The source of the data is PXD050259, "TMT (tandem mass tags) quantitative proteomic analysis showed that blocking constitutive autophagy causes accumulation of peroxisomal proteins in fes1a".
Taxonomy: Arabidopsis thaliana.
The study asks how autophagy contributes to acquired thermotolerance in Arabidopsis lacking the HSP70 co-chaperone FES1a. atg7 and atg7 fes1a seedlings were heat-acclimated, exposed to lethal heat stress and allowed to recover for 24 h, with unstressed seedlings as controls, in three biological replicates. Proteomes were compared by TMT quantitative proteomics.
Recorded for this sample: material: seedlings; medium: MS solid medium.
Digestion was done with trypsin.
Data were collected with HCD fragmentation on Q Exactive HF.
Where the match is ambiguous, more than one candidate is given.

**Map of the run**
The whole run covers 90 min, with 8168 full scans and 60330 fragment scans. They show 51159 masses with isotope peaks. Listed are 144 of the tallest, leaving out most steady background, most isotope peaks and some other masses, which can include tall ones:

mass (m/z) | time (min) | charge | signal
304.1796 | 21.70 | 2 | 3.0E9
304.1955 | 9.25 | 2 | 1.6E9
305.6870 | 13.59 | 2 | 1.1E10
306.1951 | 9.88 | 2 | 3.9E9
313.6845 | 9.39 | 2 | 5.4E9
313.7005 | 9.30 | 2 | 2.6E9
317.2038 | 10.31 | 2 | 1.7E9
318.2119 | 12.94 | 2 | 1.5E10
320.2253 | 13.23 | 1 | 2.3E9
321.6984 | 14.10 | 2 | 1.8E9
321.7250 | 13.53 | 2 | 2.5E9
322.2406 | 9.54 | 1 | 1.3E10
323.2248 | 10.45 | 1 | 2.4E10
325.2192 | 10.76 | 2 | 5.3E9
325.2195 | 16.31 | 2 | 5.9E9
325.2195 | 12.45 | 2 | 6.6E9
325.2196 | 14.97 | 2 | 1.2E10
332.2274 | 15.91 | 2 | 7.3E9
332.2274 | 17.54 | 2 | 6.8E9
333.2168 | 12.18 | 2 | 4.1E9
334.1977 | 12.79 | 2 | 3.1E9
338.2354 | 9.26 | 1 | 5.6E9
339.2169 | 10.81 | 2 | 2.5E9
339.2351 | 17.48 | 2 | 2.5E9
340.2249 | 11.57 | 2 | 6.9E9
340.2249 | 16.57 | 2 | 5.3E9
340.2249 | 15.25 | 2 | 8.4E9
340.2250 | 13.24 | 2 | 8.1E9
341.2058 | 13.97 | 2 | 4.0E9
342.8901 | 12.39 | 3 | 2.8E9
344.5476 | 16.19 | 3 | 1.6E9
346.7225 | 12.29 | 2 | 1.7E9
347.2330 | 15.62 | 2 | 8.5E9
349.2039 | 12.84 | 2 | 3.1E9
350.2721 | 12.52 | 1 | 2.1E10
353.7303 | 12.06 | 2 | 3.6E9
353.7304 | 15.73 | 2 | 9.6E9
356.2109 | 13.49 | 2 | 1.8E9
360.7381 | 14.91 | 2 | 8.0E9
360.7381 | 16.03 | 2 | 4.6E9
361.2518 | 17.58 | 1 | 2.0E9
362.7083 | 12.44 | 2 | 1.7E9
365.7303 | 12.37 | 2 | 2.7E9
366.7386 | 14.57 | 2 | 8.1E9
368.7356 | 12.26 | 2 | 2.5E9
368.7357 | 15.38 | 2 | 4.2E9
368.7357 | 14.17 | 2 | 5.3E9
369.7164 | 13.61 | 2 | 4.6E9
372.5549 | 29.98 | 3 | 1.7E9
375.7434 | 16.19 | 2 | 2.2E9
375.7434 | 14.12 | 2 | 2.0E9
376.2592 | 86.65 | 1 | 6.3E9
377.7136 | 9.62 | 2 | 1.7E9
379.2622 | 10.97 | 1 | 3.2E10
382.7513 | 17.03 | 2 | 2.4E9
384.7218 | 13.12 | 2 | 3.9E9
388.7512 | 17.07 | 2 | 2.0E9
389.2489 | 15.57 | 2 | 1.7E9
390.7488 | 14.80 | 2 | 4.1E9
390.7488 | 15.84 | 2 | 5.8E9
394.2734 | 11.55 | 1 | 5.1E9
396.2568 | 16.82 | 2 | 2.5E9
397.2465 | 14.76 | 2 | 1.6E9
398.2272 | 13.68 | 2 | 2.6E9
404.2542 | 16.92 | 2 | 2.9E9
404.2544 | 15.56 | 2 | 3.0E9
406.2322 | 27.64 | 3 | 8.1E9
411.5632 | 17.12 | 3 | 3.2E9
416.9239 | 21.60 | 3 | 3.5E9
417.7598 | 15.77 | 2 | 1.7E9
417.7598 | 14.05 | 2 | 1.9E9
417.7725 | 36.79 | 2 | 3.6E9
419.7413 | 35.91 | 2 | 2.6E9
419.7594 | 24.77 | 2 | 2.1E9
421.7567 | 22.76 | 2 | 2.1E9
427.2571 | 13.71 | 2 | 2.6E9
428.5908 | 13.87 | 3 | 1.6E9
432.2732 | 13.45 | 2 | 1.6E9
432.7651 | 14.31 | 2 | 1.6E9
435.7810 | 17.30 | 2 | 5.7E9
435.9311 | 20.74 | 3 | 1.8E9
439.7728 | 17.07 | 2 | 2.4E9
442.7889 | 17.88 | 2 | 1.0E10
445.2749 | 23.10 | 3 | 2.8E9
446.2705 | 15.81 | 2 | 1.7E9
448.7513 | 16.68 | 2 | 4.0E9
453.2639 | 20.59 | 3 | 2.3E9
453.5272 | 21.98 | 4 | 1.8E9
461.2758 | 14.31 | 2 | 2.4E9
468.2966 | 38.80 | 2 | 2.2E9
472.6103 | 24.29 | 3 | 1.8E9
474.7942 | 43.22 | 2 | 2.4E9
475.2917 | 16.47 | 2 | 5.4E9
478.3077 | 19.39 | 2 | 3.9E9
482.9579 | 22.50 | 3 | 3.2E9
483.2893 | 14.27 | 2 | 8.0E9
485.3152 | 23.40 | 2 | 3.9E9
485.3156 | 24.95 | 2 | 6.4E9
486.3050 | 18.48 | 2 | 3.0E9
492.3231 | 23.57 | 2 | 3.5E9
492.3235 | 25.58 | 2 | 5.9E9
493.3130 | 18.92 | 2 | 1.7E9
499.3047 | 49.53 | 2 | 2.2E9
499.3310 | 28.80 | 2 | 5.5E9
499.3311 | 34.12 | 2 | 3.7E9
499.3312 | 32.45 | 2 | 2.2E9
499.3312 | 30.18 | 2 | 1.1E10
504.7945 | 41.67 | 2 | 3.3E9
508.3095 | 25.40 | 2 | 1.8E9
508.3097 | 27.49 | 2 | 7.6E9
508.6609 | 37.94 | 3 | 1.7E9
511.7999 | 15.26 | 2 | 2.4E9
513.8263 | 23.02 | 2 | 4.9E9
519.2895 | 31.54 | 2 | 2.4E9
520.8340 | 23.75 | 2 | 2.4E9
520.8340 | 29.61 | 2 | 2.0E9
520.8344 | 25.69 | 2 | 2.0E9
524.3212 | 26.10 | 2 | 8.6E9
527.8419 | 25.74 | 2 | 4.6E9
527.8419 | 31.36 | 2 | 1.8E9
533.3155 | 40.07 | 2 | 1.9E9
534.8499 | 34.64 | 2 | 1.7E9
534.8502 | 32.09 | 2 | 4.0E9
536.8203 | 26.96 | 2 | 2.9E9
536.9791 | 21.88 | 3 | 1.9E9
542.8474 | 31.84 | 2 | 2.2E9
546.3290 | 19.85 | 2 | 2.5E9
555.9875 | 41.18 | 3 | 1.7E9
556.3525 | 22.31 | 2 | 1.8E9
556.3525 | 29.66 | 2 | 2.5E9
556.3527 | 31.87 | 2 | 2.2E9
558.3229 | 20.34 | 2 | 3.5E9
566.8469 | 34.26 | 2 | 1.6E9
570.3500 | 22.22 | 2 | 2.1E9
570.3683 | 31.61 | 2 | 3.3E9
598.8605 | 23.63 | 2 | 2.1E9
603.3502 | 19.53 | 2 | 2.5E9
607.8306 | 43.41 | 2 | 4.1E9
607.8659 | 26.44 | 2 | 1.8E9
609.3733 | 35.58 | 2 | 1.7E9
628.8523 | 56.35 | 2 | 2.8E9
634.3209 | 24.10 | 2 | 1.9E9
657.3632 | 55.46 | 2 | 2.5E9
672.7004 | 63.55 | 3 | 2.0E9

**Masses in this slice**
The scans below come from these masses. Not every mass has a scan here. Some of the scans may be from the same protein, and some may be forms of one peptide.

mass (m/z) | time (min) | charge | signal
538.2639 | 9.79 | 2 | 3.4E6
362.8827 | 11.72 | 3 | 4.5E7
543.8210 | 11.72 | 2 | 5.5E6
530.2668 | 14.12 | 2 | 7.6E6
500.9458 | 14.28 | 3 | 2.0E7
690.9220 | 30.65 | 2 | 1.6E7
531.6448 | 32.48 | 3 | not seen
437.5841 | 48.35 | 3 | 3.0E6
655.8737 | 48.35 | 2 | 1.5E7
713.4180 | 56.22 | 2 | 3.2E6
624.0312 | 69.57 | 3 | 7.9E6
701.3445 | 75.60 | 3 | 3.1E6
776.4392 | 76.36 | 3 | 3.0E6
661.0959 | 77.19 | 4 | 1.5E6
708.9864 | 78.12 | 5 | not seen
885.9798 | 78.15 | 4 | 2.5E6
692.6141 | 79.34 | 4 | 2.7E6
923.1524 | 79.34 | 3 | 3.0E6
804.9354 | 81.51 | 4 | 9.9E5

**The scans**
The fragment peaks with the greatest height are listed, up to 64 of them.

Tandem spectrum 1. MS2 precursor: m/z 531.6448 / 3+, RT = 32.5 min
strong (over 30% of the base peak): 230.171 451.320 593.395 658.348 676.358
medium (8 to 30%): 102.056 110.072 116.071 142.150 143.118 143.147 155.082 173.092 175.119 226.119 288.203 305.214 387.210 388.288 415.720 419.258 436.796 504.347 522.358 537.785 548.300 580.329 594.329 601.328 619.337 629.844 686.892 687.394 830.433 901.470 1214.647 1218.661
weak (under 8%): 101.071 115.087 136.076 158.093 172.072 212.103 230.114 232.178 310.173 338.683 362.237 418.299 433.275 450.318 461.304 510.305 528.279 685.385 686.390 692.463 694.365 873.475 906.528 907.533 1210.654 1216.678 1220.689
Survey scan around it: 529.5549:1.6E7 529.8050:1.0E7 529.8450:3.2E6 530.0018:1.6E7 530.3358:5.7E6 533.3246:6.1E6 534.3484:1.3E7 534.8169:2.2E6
Identified fragments:
m/z 451.32: y1 +K(tmtpro)
m/z 522.36: y2 +A
m/z 593.40: y3 +A
m/z 692.46: y4 +V
m/z 362.24: b1 +(tmtpro)-G
m/z 419.26: b2 +G
m/z 548.30: b3 +E
m/z 619.34: b4 +A
m/z 676.36: b5 +G
m/z 830.43: b7 +PG
m/z 901.47: b8 +A
m/z 504.35: y2-18
m/z 601.33: b4-18
m/z 658.35: b5-18
m/z 873.48: a8
m/z 155.08: int(GP)
m/z 212.10: int(GPG)
m/z 226.12: int(AGP)
m/z 102.06: E immonium
m/z 305.21: tag ion
Match: (tmtpro)-GGEAGPGAVAAK(tmtpro)
Confidence: confident
Source protein: Probable leucine-rich repeat receptor-like protein kinase IMK3 (IMK3, C0LGP9)

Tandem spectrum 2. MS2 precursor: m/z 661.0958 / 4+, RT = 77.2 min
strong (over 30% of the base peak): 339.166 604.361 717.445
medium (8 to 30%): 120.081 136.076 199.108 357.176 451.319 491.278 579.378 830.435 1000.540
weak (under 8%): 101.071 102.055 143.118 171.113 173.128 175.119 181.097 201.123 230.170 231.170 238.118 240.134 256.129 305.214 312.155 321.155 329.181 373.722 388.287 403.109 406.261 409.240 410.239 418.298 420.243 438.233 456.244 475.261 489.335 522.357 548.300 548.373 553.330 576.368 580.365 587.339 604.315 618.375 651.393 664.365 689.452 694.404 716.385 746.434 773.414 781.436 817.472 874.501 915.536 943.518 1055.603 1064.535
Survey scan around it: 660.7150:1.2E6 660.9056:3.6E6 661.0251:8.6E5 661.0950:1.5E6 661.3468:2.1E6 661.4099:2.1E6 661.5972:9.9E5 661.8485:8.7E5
Identified fragments:
m/z 451.32: y1 +K(tmtpro)
m/z 522.36: y2 +A
m/z 579.38: y3 +G
m/z 694.40: y4 +D
m/z 781.44: y5 +S
m/z 406.26: b1 +(tmtpro)-T
m/z 553.33: b2 +F
m/z 773.41: b4 +YG
m/z 830.44: b5 +G
m/z 943.52: b6 +L
m/z 1000.54: b7 +G
m/z 403.11: int(GDDD)
m/z 120.08: F immonium
m/z 136.08: Y immonium
m/z 305.21: tag ion
Match: (tmtpro)-TFYGGLGIGDDDVFVSDGAK(tmtpro)
Confidence: confident
Source protein: LL-diaminopimelate aminotransferase, chloroplastic (DAP, Q93ZN9)
Another precursor seems to contribute: (tmtpro)-LAEQAVAFELEATQR (3+), giving y1 175.12, y4 475.26, b2 489.34, b3 618.38, b4 746.43, b5 817.47, y9 1064.54

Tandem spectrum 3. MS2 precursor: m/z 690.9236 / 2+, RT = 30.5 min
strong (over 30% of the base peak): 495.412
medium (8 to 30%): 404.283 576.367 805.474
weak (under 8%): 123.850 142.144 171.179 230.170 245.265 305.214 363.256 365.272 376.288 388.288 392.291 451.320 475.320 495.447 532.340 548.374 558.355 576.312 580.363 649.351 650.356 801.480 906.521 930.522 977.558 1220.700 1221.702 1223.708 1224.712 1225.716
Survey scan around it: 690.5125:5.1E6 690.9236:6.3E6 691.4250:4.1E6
Identified fragments:
m/z 451.32: y1 +K(tmtpro)
m/z 580.36: y2 +E
m/z 805.47: y4 +PQ
m/z 906.52: y5 +T
m/z 977.56: y6 +A
m/z 404.28: b1 +(tmtpro)-V
m/z 475.32: b2 +A
m/z 576.37: b3 +T
m/z 801.48: b5 +PQ
m/z 930.52: b6 +E
m/z 558.36: b3-18
m/z 376.29: a1
m/z 548.37: a3
m/z 305.21: tag ion
Match: (tmtpro)-VATPQEK(tmtpro)
Confidence: confident
Source protein: LL-diaminopimelate aminotransferase, chloroplastic (DAP, Q93ZN9)

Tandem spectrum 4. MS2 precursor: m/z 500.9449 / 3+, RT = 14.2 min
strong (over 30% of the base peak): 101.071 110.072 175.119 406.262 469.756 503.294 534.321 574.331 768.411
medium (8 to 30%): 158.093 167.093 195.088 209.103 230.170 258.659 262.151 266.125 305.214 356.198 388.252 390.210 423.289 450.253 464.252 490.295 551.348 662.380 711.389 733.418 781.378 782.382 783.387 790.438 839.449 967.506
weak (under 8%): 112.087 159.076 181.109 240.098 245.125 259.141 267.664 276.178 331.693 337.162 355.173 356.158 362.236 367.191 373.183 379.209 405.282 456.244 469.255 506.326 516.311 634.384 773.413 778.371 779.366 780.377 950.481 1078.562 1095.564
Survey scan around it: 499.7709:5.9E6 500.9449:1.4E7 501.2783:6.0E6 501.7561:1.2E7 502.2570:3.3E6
Identified fragments: none
Match: no reliable match

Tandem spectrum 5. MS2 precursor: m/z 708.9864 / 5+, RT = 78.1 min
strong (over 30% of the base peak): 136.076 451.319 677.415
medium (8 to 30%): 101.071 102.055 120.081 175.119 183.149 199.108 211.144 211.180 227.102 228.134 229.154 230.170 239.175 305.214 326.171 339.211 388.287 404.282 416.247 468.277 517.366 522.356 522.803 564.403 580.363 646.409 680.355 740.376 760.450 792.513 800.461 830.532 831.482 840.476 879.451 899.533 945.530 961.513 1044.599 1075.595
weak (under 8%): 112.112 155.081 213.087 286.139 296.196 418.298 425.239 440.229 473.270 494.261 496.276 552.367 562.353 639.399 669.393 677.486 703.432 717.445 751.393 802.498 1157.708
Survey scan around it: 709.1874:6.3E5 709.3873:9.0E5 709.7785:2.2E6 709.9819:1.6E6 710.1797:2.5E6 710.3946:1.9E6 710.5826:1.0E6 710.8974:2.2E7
Identified fragments:
m/z 451.32: y1 +K(tmtpro)
m/z 522.36: y2 +A
m/z 669.39: y3 +M(ox)
m/z 468.28: b1 +(tmtpro)-Y
m/z 680.36: b3 +PD
m/z 751.39: b4 +A
m/z 879.45: b5 +Q
m/z 228.13: int(GIG)
m/z 286.14: int(IGD)
m/z 326.17: int(PEV)
m/z 101.07: Q immonium
m/z 102.06: E immonium
m/z 136.08: Y immonium
m/z 305.21: tag ion
Match: (tmtpro)-YPDAQVISLGIGDTTEPIPEVITSAM(ox)AK(tmtpro)
Confidence: fairly confident
Source protein: LL-diaminopimelate aminotransferase, chloroplastic (DAP, Q93ZN9)
Another precursor seems to contribute: (tmtpro)-VIENANVIM(ox)ATYEDPLLGDVQVYPEK(tmtpro) (5+), giving b2 517.37, y2 580.36, b3 646.41, y3 677.42, b4 760.45, y4 840.48, b6 945.53, b7 1044.60

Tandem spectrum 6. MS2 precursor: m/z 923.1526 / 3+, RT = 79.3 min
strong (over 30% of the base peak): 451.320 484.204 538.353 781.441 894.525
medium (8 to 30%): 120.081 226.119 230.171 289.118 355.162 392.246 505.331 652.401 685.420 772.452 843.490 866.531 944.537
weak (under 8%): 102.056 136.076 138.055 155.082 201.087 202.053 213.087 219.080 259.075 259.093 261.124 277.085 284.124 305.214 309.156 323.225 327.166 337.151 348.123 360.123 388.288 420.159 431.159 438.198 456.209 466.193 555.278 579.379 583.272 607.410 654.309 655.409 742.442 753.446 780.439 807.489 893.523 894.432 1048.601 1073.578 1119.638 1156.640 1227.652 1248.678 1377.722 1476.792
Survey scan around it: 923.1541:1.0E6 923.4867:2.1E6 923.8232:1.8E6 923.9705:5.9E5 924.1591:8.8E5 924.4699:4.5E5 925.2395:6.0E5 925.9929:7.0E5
Identified fragments:
m/z 451.32: y1 +K(tmtpro)
m/z 538.35: y2 +S
m/z 685.42: y3 +F
m/z 772.45: y4 +S
m/z 843.49: y5 +A
m/z 944.54: y6 +T
m/z 1073.58: y7 +E
m/z 392.25: b1 +(tmtpro)-S
m/z 505.33: b2 +I
m/z 652.40: b3 +F
m/z 781.44: b4 +E
m/z 894.53: b5 +I
m/z 1048.60: b7 +PG
m/z 1119.64: b8 +A
m/z 1248.68: b9 +E
m/z 1377.72: b10 +E
m/z 1476.79: b11 +V
m/z 1227.65: y9-64
m/z 753.45: a4
m/z 866.53: a5
m/z 155.08: int(PG)
m/z 201.09: int(AE)
m/z 219.08: int(AM(ox))
m/z 226.12: int(PGA)
m/z 259.08: int(M(ox)E-18)
m/z 259.09: int(EE)
m/z 277.09: int(M(ox)E)
m/z 348.12: int(AM(ox)E)
m/z 355.16: int(PGAE)
m/z 484.20: int(PGAEE)
m/z 583.27: int(PGAEEV)
m/z 102.06: E immonium
m/z 120.08: F immonium
m/z 305.21: tag ion
Match: (tmtpro)-SIFEIPGAEEVAM(ox)ETASFSK(tmtpro)
Confidence: confident
Source protein: LL-diaminopimelate aminotransferase, chloroplastic (DAP, Q93ZN9)

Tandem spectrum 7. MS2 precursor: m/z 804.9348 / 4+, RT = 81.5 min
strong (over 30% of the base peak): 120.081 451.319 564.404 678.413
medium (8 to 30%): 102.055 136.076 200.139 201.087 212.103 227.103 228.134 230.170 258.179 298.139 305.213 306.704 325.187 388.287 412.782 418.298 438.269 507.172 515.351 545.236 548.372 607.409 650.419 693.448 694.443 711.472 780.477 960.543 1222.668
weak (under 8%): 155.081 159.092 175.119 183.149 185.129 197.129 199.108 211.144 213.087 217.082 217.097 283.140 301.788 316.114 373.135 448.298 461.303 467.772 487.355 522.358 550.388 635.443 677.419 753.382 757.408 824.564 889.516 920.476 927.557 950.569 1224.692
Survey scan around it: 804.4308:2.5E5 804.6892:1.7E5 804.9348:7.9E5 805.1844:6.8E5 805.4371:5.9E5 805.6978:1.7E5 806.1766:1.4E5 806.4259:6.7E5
Identified fragments:
m/z 451.32: y1 +K(tmtpro)
m/z 550.39: y2 +V
m/z 607.41: y3 +G
m/z 694.44: y4 +S
m/z 418.30: b1 +(tmtpro)-I
m/z 515.35: b2 +P
m/z 711.47: b4 +PV
m/z 824.56: b5 +L
m/z 677.42: y4-17
m/z 487.36: a2
m/z 102.06: E immonium
m/z 305.21: tag ion
Match: (tmtpro)-IPPVLAELNDPMEEAETIANASGVK(tmtpro)
Confidence: fairly confident
Source protein: DEAD-box ATP-dependent RNA helicase 35 (RH35, Q9LU46)

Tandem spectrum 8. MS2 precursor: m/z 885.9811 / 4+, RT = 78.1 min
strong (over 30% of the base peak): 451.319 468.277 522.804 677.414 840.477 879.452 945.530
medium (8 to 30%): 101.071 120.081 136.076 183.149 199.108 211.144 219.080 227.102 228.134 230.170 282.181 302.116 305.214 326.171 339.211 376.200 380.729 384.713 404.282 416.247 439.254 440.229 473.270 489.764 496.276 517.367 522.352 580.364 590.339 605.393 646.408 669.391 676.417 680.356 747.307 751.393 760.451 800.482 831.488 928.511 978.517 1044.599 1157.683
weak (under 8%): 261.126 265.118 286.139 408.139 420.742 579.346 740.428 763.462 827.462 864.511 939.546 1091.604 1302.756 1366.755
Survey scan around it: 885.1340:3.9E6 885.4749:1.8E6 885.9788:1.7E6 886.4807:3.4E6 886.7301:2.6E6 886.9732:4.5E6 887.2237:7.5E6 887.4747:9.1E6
The same neutral mass as scan 5, at another charge and at about the same time. The peaks in common include scan 5's b1, b3, b4, b5, y1, y2 and y3.
Identified fragments:
m/z 451.32: y1 +K(tmtpro)
m/z 522.35: y2 +A
m/z 669.39: y3 +M(ox)
m/z 740.43: y4 +A
m/z 827.46: y5 +S
m/z 928.51: y6 +T
m/z 1366.76: y10
m/z 468.28: b1 +(tmtpro)-Y
m/z 680.36: b3 +PD
m/z 751.39: b4 +A
m/z 879.45: b5 +Q
m/z 978.52: b6 +V
m/z 1091.60: b7 +I
m/z 605.39: y3-64
m/z 763.46: y5-64
m/z 864.51: y6-64
m/z 1302.76: y10-64
m/z 228.13: int(GIG)
m/z 286.14: int(IGD)
m/z 326.17: int(PEV)
m/z 439.25: int(IPEV)
m/z 101.07: Q immonium
m/z 136.08: Y immonium
m/z 305.21: tag ion
Match: (tmtpro)-YPDAQVISLGIGDTTEPIPEVITSAM(ox)AK(tmtpro)
Confidence: fairly confident
Source protein: LL-diaminopimelate aminotransferase, chloroplastic (DAP, Q93ZN9)
Another precursor seems to contribute: (tmtpro)-VIENANVIM(ox)ATYEDPLLGDVQVYPEK(tmtpro) (4+), giving b2 517.37, y2 580.36, b3 646.41, y3 677.41, b4 760.45, b5 831.49, y4 840.48, y5 939.55, b6 945.53, b7 1044.60, b8 1157.68

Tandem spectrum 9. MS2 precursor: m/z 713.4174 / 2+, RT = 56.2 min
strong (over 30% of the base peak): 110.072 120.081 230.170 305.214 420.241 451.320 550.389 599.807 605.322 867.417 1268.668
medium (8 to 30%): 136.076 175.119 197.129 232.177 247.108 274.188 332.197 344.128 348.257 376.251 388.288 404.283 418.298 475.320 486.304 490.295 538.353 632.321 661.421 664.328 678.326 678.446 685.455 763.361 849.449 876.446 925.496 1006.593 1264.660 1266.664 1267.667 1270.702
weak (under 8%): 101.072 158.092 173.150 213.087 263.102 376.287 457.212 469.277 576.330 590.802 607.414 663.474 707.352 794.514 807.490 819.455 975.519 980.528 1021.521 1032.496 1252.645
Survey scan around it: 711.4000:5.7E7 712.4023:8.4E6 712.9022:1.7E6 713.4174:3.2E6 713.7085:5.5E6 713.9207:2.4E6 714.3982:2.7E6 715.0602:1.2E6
Identified fragments:
m/z 451.32: y1 +K(tmtpro)
m/z 550.39: y2 +V
m/z 663.47: y3 +L
m/z 794.51: y4 +M
m/z 1006.59: y6 +PD
m/z 420.24: b1 +(tmtpro)-D
m/z 632.32: b3 +PD
m/z 763.36: b4 +M
m/z 876.45: b5 +L
m/z 975.52: b6 +V
m/z 344.13: int(PDM)
m/z 457.21: int(PDML)
m/z 305.21: tag ion
Match: (tmtpro)-DPDMLVK(tmtpro)
Confidence: confident
Source protein: DNA-directed RNA polymerase II subunit 2 (NRPB2, P38420)

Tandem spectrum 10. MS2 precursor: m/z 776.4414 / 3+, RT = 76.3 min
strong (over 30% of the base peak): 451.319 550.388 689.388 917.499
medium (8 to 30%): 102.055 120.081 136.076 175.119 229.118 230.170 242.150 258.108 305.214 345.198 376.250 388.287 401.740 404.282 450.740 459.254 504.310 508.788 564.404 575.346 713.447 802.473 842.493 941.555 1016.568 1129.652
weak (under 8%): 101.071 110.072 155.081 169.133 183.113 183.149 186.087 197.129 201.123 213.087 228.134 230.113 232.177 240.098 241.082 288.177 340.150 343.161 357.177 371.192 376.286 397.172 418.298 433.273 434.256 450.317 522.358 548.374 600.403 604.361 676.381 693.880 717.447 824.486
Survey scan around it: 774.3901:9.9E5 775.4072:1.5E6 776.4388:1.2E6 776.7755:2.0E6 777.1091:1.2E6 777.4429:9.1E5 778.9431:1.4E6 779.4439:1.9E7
Identified fragments:
m/z 451.32: y1 +K(tmtpro)
m/z 550.39: y2 +V
m/z 713.45: y3 +Y
m/z 842.49: y4 +E
m/z 941.56: y5 +V
m/z 376.25: b1 +(tmtpro)-A
m/z 433.27: b2 +G
m/z 504.31: b3 +A
m/z 575.35: b4 +A
m/z 689.39: b5 +N
m/z 802.47: b6 +L
m/z 917.50: b7 +D
m/z 1016.57: b8 +V
m/z 1129.65: b9 +I
m/z 824.49: y4-18
m/z 186.09: int(AN)
m/z 201.12: int(LD-28)
m/z 228.13: int(NL)
m/z 229.12: int(LD)
m/z 230.11: int(QE-28)
m/z 240.10: int(QE-18)
m/z 242.15: int(IQ)
m/z 258.11: int(QE)
m/z 343.16: int(NLD)
m/z 357.18: int(QEV)
m/z 371.19: int(IQE)
m/z 101.07: Q immonium
m/z 102.06: E immonium
m/z 136.08: Y immonium
m/z 305.21: tag ion
Match: (tmtpro)-AGAANLDVIQEVEYVK(tmtpro)
Confidence: confident
Source protein: DEAD-box ATP-dependent RNA helicase 35 (RH35, Q9LU46) (or a close relative)

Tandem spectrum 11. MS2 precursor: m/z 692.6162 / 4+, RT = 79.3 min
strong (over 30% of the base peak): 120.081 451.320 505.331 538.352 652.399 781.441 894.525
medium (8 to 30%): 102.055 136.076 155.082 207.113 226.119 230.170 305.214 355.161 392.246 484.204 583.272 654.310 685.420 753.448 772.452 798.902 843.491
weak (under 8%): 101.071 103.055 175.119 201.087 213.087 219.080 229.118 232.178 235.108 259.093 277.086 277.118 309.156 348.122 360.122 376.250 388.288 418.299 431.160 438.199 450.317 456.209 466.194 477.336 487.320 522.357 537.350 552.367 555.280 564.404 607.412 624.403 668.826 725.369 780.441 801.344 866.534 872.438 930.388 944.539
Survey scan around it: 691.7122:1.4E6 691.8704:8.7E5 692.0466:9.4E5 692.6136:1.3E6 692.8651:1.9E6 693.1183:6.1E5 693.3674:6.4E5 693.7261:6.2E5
Same neutral mass as scan 6, in a different charge state and at about the same time. Shared peaks include scan 6's b4, b5, y1, y2, y3, y4, y5 and y6.
Identified fragments:
m/z 451.32: y1 +K(tmtpro)
m/z 538.35: y2 +S
m/z 685.42: y3 +F
m/z 772.45: y4 +S
m/z 843.49: y5 +A
m/z 944.54: y6 +T
m/z 392.25: b1 +(tmtpro)-S
m/z 505.33: b2 +I
m/z 652.40: b3 +F
m/z 781.44: b4 +E
m/z 894.53: b5 +I
m/z 487.32: b2-18
m/z 477.34: a2
m/z 624.40: a3
m/z 753.45: a4
m/z 866.53: a5
m/z 155.08: int(PG)
m/z 201.09: int(AE)
m/z 207.11: int(SF-28)
m/z 219.08: int(AM(ox))
m/z 226.12: int(PGA)
m/z 229.12: int(EV)
m/z 235.11: int(SF)
m/z 259.09: int(EE)
m/z 277.09: int(M(ox)E)
m/z 277.12: int(FE)
m/z 348.12: int(AM(ox)E)
m/z 355.16: int(PGAE)
m/z 484.20: int(PGAEE)
m/z 583.27: int(PGAEEV)
m/z 102.06: E immonium
m/z 120.08: F immonium
m/z 305.21: tag ion
Match: (tmtpro)-SIFEIPGAEEVAM(ox)ETASFSK(tmtpro)
Confidence: confident
Source protein: LL-diaminopimelate aminotransferase, chloroplastic (DAP, Q93ZN9)

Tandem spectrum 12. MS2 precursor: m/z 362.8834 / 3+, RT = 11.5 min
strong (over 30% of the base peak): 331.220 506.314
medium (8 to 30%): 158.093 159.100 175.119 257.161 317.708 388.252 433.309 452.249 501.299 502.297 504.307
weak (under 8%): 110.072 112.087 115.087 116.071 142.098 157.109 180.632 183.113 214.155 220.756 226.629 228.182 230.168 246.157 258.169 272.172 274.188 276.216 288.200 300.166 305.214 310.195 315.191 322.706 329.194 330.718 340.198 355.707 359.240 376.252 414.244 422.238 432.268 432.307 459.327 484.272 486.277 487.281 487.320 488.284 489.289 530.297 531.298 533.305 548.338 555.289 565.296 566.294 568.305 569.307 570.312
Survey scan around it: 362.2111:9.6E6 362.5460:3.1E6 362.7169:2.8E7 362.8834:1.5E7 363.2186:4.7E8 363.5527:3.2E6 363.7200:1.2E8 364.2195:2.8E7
Identified fragments:
m/z 175.12: y1 +R
m/z 246.16: y2 +A
m/z 359.24: y3 +I
m/z 376.25: b1 +(tmtpro)-A
m/z 504.31: b2 +Q
m/z 157.11: y1-18
m/z 158.09: y1-17
m/z 487.28: b2-17
m/z 110.07: H immonium
m/z 112.09: R-17 immonium
m/z 305.21: tag ion
Match: (tmtpro)-AQSHIAR
Confidence: confident
Source protein: RNA-binding protein BRN1 (BRN1, Q8LFS6)

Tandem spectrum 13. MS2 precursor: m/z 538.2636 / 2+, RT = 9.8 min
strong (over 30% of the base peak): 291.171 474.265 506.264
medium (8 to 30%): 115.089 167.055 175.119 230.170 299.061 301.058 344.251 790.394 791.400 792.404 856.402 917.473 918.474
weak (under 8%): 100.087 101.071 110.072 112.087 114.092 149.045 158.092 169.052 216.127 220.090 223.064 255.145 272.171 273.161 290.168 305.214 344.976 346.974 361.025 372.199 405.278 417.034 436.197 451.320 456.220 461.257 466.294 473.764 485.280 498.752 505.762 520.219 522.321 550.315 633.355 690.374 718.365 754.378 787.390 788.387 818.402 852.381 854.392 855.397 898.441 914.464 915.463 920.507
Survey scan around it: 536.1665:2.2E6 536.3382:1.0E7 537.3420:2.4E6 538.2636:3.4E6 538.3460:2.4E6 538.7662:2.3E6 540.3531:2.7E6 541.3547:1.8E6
Identified fragments:
m/z 175.12: y1 +R
m/z 550.32: b3 +(tmtpro)-GST
m/z 754.38: b5 +M(ox)G
m/z 158.09: y1-17
m/z 633.36: b4-64
m/z 690.37: b5-64
m/z 522.32: a3
m/z 506.26: prec-64(2+)
m/z 112.09: R-17 immonium
m/z 305.21: tag ion
Match: (tmtpro)-GSTM(ox)GM(ox)R
Confidence: fairly confident
Source protein: DNA-directed RNA polymerase II subunit 2 (NRPB2, P38420)

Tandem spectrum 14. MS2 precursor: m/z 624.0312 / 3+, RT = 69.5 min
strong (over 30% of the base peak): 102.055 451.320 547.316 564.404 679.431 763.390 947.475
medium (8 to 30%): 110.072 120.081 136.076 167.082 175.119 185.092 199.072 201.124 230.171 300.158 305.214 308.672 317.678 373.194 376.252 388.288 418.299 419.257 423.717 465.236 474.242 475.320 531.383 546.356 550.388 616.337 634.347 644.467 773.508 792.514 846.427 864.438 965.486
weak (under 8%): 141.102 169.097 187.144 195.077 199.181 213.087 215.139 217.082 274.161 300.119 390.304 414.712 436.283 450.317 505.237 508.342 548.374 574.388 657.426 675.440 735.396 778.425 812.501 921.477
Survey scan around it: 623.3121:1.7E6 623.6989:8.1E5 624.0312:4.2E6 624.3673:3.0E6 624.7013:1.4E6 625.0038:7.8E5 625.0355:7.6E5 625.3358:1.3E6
Identified fragments:
m/z 451.32: y1 +K(tmtpro)
m/z 564.40: y2 +L
m/z 679.43: y3 +D
m/z 792.51: y4 +L
m/z 419.26: b1 +(tmtpro)-N
m/z 547.32: b2 +Q
m/z 634.35: b3 +S
m/z 763.39: b4 +E
m/z 864.44: b5 +T
m/z 965.49: b6 +T
m/z 616.34: b3-18
m/z 846.43: b5-18
m/z 947.48: b6-18
m/z 735.40: a4
m/z 187.14: int(TL-28)
m/z 199.07: int(SE-18)
m/z 215.14: int(TL)
m/z 217.08: int(SE)
m/z 102.06: E immonium
m/z 305.21: tag ion
Match: (tmtpro)-NQSETTLLDLK(tmtpro)
Confidence: confident
Source protein: DEAD-box ATP-dependent RNA helicase 35 (RH35, Q9LU46)

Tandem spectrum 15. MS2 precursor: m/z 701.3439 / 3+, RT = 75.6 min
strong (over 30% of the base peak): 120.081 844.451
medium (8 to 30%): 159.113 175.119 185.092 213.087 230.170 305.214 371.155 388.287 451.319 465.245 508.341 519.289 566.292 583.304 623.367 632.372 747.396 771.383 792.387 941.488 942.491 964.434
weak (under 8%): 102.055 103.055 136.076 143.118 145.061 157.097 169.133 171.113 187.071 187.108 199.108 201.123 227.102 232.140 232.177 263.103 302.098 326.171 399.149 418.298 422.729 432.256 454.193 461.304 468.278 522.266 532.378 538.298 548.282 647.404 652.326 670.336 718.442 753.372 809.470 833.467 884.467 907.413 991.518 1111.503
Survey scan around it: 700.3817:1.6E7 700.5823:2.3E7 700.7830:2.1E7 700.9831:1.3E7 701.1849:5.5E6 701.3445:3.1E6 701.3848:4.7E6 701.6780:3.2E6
Identified fragments:
m/z 175.12: y1 +R
m/z 232.14: y2 +G
m/z 432.26: y4 +TV
m/z 519.29: y5 +S
m/z 632.37: y6 +L
m/z 747.40: y7 +D
m/z 844.45: y8 +P
m/z 422.73: y8(2+)
m/z 991.52: y9 +F
m/z 465.25: b1 +(tmtpro)-C(cam)
m/z 566.29: b2 +T
m/z 792.39: b4 +PE
m/z 907.41: b5 +N(deam)
m/z 964.43: b6 +G
m/z 1111.50: b7 +F
m/z 548.28: b2-18
m/z 538.30: a2
m/z 157.10: int(VG)
m/z 171.11: int(TP-28)
m/z 185.09: int(PD-28)
m/z 199.11: int(TP)
m/z 201.12: int(LS)
m/z 213.09: int(PD)
m/z 227.10: int(PE)
m/z 302.10: int(EN(deam)G)
m/z 326.17: int(PDL)
m/z 399.15: int(PEN(deam)G)
m/z 102.06: E immonium
m/z 120.08: F immonium
m/z 305.21: tag ion
Match: (tmtpro)-C(cam)TPEN(deam)GFFPDLSTVGR
Confidence: confident
Source protein: LL-diaminopimelate aminotransferase, chloroplastic (DAP, Q93ZN9)

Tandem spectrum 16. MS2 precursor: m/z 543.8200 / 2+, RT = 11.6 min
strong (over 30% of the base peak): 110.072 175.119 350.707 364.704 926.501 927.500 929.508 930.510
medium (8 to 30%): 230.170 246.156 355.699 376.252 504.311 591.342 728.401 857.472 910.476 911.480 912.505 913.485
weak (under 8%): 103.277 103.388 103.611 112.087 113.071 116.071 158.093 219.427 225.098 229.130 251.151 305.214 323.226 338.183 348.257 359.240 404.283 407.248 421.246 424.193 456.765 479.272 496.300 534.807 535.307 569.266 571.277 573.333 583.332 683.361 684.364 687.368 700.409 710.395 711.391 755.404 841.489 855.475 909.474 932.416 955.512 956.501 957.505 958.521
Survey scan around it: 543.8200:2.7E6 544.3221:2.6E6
Same neutral mass as scan 12, at another charge and at about the same time. Shared peaks include scan 12's b1, b2, y1, y2 and y3.
Identified fragments:
m/z 175.12: y1 +R
m/z 246.16: y2 +A
m/z 359.24: y3 +I
m/z 496.30: y4 +H
m/z 583.33: y5 +S
m/z 711.39: y6 +Q
m/z 376.25: b1 +(tmtpro)-A
m/z 504.31: b2 +Q
m/z 591.34: b3 +S
m/z 728.40: b4 +H
m/z 364.70: b4(2+)
m/z 841.49: b5 +I
m/z 421.25: b5(2+)
m/z 456.77: b6(2+) +A
m/z 158.09: y1-17
m/z 229.13: y2-17
m/z 479.27: y4-17
m/z 573.33: b3-18
m/z 710.40: b4-18
m/z 355.70: b4-18(2+)
m/z 348.26: a1
m/z 700.41: a4
m/z 535.31: prec-17(2+)
m/z 338.18: int(SHI)
m/z 110.07: H immonium
m/z 112.09: R-17 immonium
m/z 305.21: tag ion
Match: (tmtpro)-AQSHIAR
Confidence: confident
Source protein: RNA-binding protein BRN1 (BRN1, Q8LFS6)

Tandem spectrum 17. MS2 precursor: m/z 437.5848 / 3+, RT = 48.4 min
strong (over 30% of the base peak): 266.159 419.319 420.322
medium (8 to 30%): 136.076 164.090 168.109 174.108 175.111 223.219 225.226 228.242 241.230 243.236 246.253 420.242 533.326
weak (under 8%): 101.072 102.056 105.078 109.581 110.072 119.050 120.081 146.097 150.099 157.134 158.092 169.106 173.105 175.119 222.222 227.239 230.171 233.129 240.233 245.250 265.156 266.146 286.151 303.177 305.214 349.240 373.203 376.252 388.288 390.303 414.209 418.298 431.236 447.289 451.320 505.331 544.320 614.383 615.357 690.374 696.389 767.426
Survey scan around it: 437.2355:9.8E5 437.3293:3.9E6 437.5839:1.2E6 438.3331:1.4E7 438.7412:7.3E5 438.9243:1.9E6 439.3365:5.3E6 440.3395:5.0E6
Identified fragments:
m/z 175.12: y1 +R
m/z 303.18: y2 +Q
m/z 431.24: y3 +Q
m/z 544.32: y4 +L
m/z 615.36: y5 +A
m/z 420.24: b1 +(tmtpro)-D
m/z 533.33: b2 +I
m/z 696.39: b3 +Y
m/z 767.43: b4 +A
m/z 158.09: y1-17
m/z 286.15: y2-17
m/z 414.21: y3-17
m/z 505.33: a2
m/z 101.07: Q immonium
m/z 136.08: Y immonium
m/z 305.21: tag ion
Match: (tmtpro)-DIYALQQR
Confidence: fairly confident
Source protein: DNA-directed RNA polymerase II subunit 2 (NRPB2, P38420)

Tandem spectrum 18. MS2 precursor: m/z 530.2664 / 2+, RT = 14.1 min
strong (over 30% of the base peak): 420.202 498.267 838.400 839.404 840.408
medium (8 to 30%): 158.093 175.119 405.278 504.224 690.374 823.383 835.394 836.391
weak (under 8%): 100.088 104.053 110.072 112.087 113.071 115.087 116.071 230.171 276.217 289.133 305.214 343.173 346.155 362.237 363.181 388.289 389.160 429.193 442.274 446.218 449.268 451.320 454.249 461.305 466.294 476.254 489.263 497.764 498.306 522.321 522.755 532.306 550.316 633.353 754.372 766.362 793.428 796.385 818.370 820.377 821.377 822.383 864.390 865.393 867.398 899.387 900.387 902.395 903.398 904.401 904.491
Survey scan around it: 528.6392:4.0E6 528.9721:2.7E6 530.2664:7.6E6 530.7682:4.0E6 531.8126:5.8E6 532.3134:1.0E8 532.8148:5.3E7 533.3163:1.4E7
Against scan 13, the neutral mass is about 15.99 Da lighter. Recurring here: scan 13's b3, b5 and y1.
Identified fragments:
m/z 175.12: y1 +R
m/z 363.18: y3 +GM
m/z 362.24: b1 +(tmtpro)-G
m/z 449.27: b2 +S
m/z 550.32: b3 +T
m/z 754.37: b5 +M(ox)G
m/z 158.09: y1-17
m/z 289.13: y2-17
m/z 346.16: y3-17
m/z 446.22: y4-64
m/z 532.31: b3-18
m/z 633.35: b4-64
m/z 690.37: b5-64
m/z 867.40: b6-18
m/z 522.32: a3
m/z 498.27: prec-64(2+)
m/z 104.05: M immonium
m/z 112.09: R-17 immonium
m/z 305.21: tag ion
Match: (tmtpro)-GSTM(ox)GMR
Confidence: fairly confident
Source protein: DNA-directed RNA polymerase II subunit 2 (NRPB2, P38420)

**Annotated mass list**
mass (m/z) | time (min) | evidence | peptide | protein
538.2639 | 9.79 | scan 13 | (tmtpro)-GSTM(ox)GM(ox)R | NRPB2
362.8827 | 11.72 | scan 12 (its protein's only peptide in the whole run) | (tmtpro)-AQSHIAR | BRN1 (rests on one peptide)
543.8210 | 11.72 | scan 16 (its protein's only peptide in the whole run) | (tmtpro)-AQSHIAR | BRN1 (rests on one peptide)
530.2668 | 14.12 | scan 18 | (tmtpro)-GSTM(ox)GMR | NRPB2
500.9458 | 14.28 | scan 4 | unlabelled | -
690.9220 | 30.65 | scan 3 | (tmtpro)-VATPQEK(tmtpro) | DAP
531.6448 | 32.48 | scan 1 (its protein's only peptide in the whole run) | (tmtpro)-GGEAGPGAVAAK(tmtpro) | IMK3 (rests on one peptide)
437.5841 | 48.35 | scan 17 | (tmtpro)-DIYALQQR | NRPB2
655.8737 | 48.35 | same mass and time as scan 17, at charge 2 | (tmtpro)-DIYALQQR | NRPB2
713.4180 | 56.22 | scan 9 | (tmtpro)-DPDMLVK(tmtpro) | NRPB2
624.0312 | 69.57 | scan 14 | (tmtpro)-NQSETTLLDLK(tmtpro) | RH35
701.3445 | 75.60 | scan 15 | (tmtpro)-C(cam)TPEN(deam)GFFPDLSTVGR | DAP
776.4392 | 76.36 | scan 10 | (tmtpro)-AGAANLDVIQEVEYVK(tmtpro) | RH35 (or a close relative)
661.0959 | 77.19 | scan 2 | (tmtpro)-TFYGGLGIGDDDVFVSDGAK(tmtpro) | DAP
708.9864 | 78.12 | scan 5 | (tmtpro)-YPDAQVISLGIGDTTEPIPEVITSAM(ox)AK(tmtpro) | DAP
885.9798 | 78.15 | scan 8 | (tmtpro)-YPDAQVISLGIGDTTEPIPEVITSAM(ox)AK(tmtpro) | DAP
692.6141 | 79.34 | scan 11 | (tmtpro)-SIFEIPGAEEVAM(ox)ETASFSK(tmtpro) | DAP
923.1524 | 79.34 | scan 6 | (tmtpro)-SIFEIPGAEEVAM(ox)ETASFSK(tmtpro) | DAP
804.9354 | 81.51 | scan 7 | (tmtpro)-IPPVLAELNDPMEEAETIANASGVK(tmtpro) | RH35

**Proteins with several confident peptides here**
- Scans 2, 3, 5, 6, 8, 11 and 15: 5 peptides of LL-diaminopimelate aminotransferase, chloroplastic (DAP, Q93ZN9). These scans cover residues 46-52, 88-115, 145-164, 218-233 and 286-305 of its 461 residues.
- Scans 7, 10 and 14: 3 peptides of DEAD-box ATP-dependent RNA helicase 35 (RH35, Q9LU46). These scans cover residues 366-381, 504-514 and 524-548 of its 591 residues. 1 of the peptides could also come from a close relative.
- Scans 9, 13, 17 and 18: 3 peptides of DNA-directed RNA polymerase II subunit 2 (NRPB2, P38420). These scans cover residues 583-589, 642-649 and 843-849 of its 1188 residues.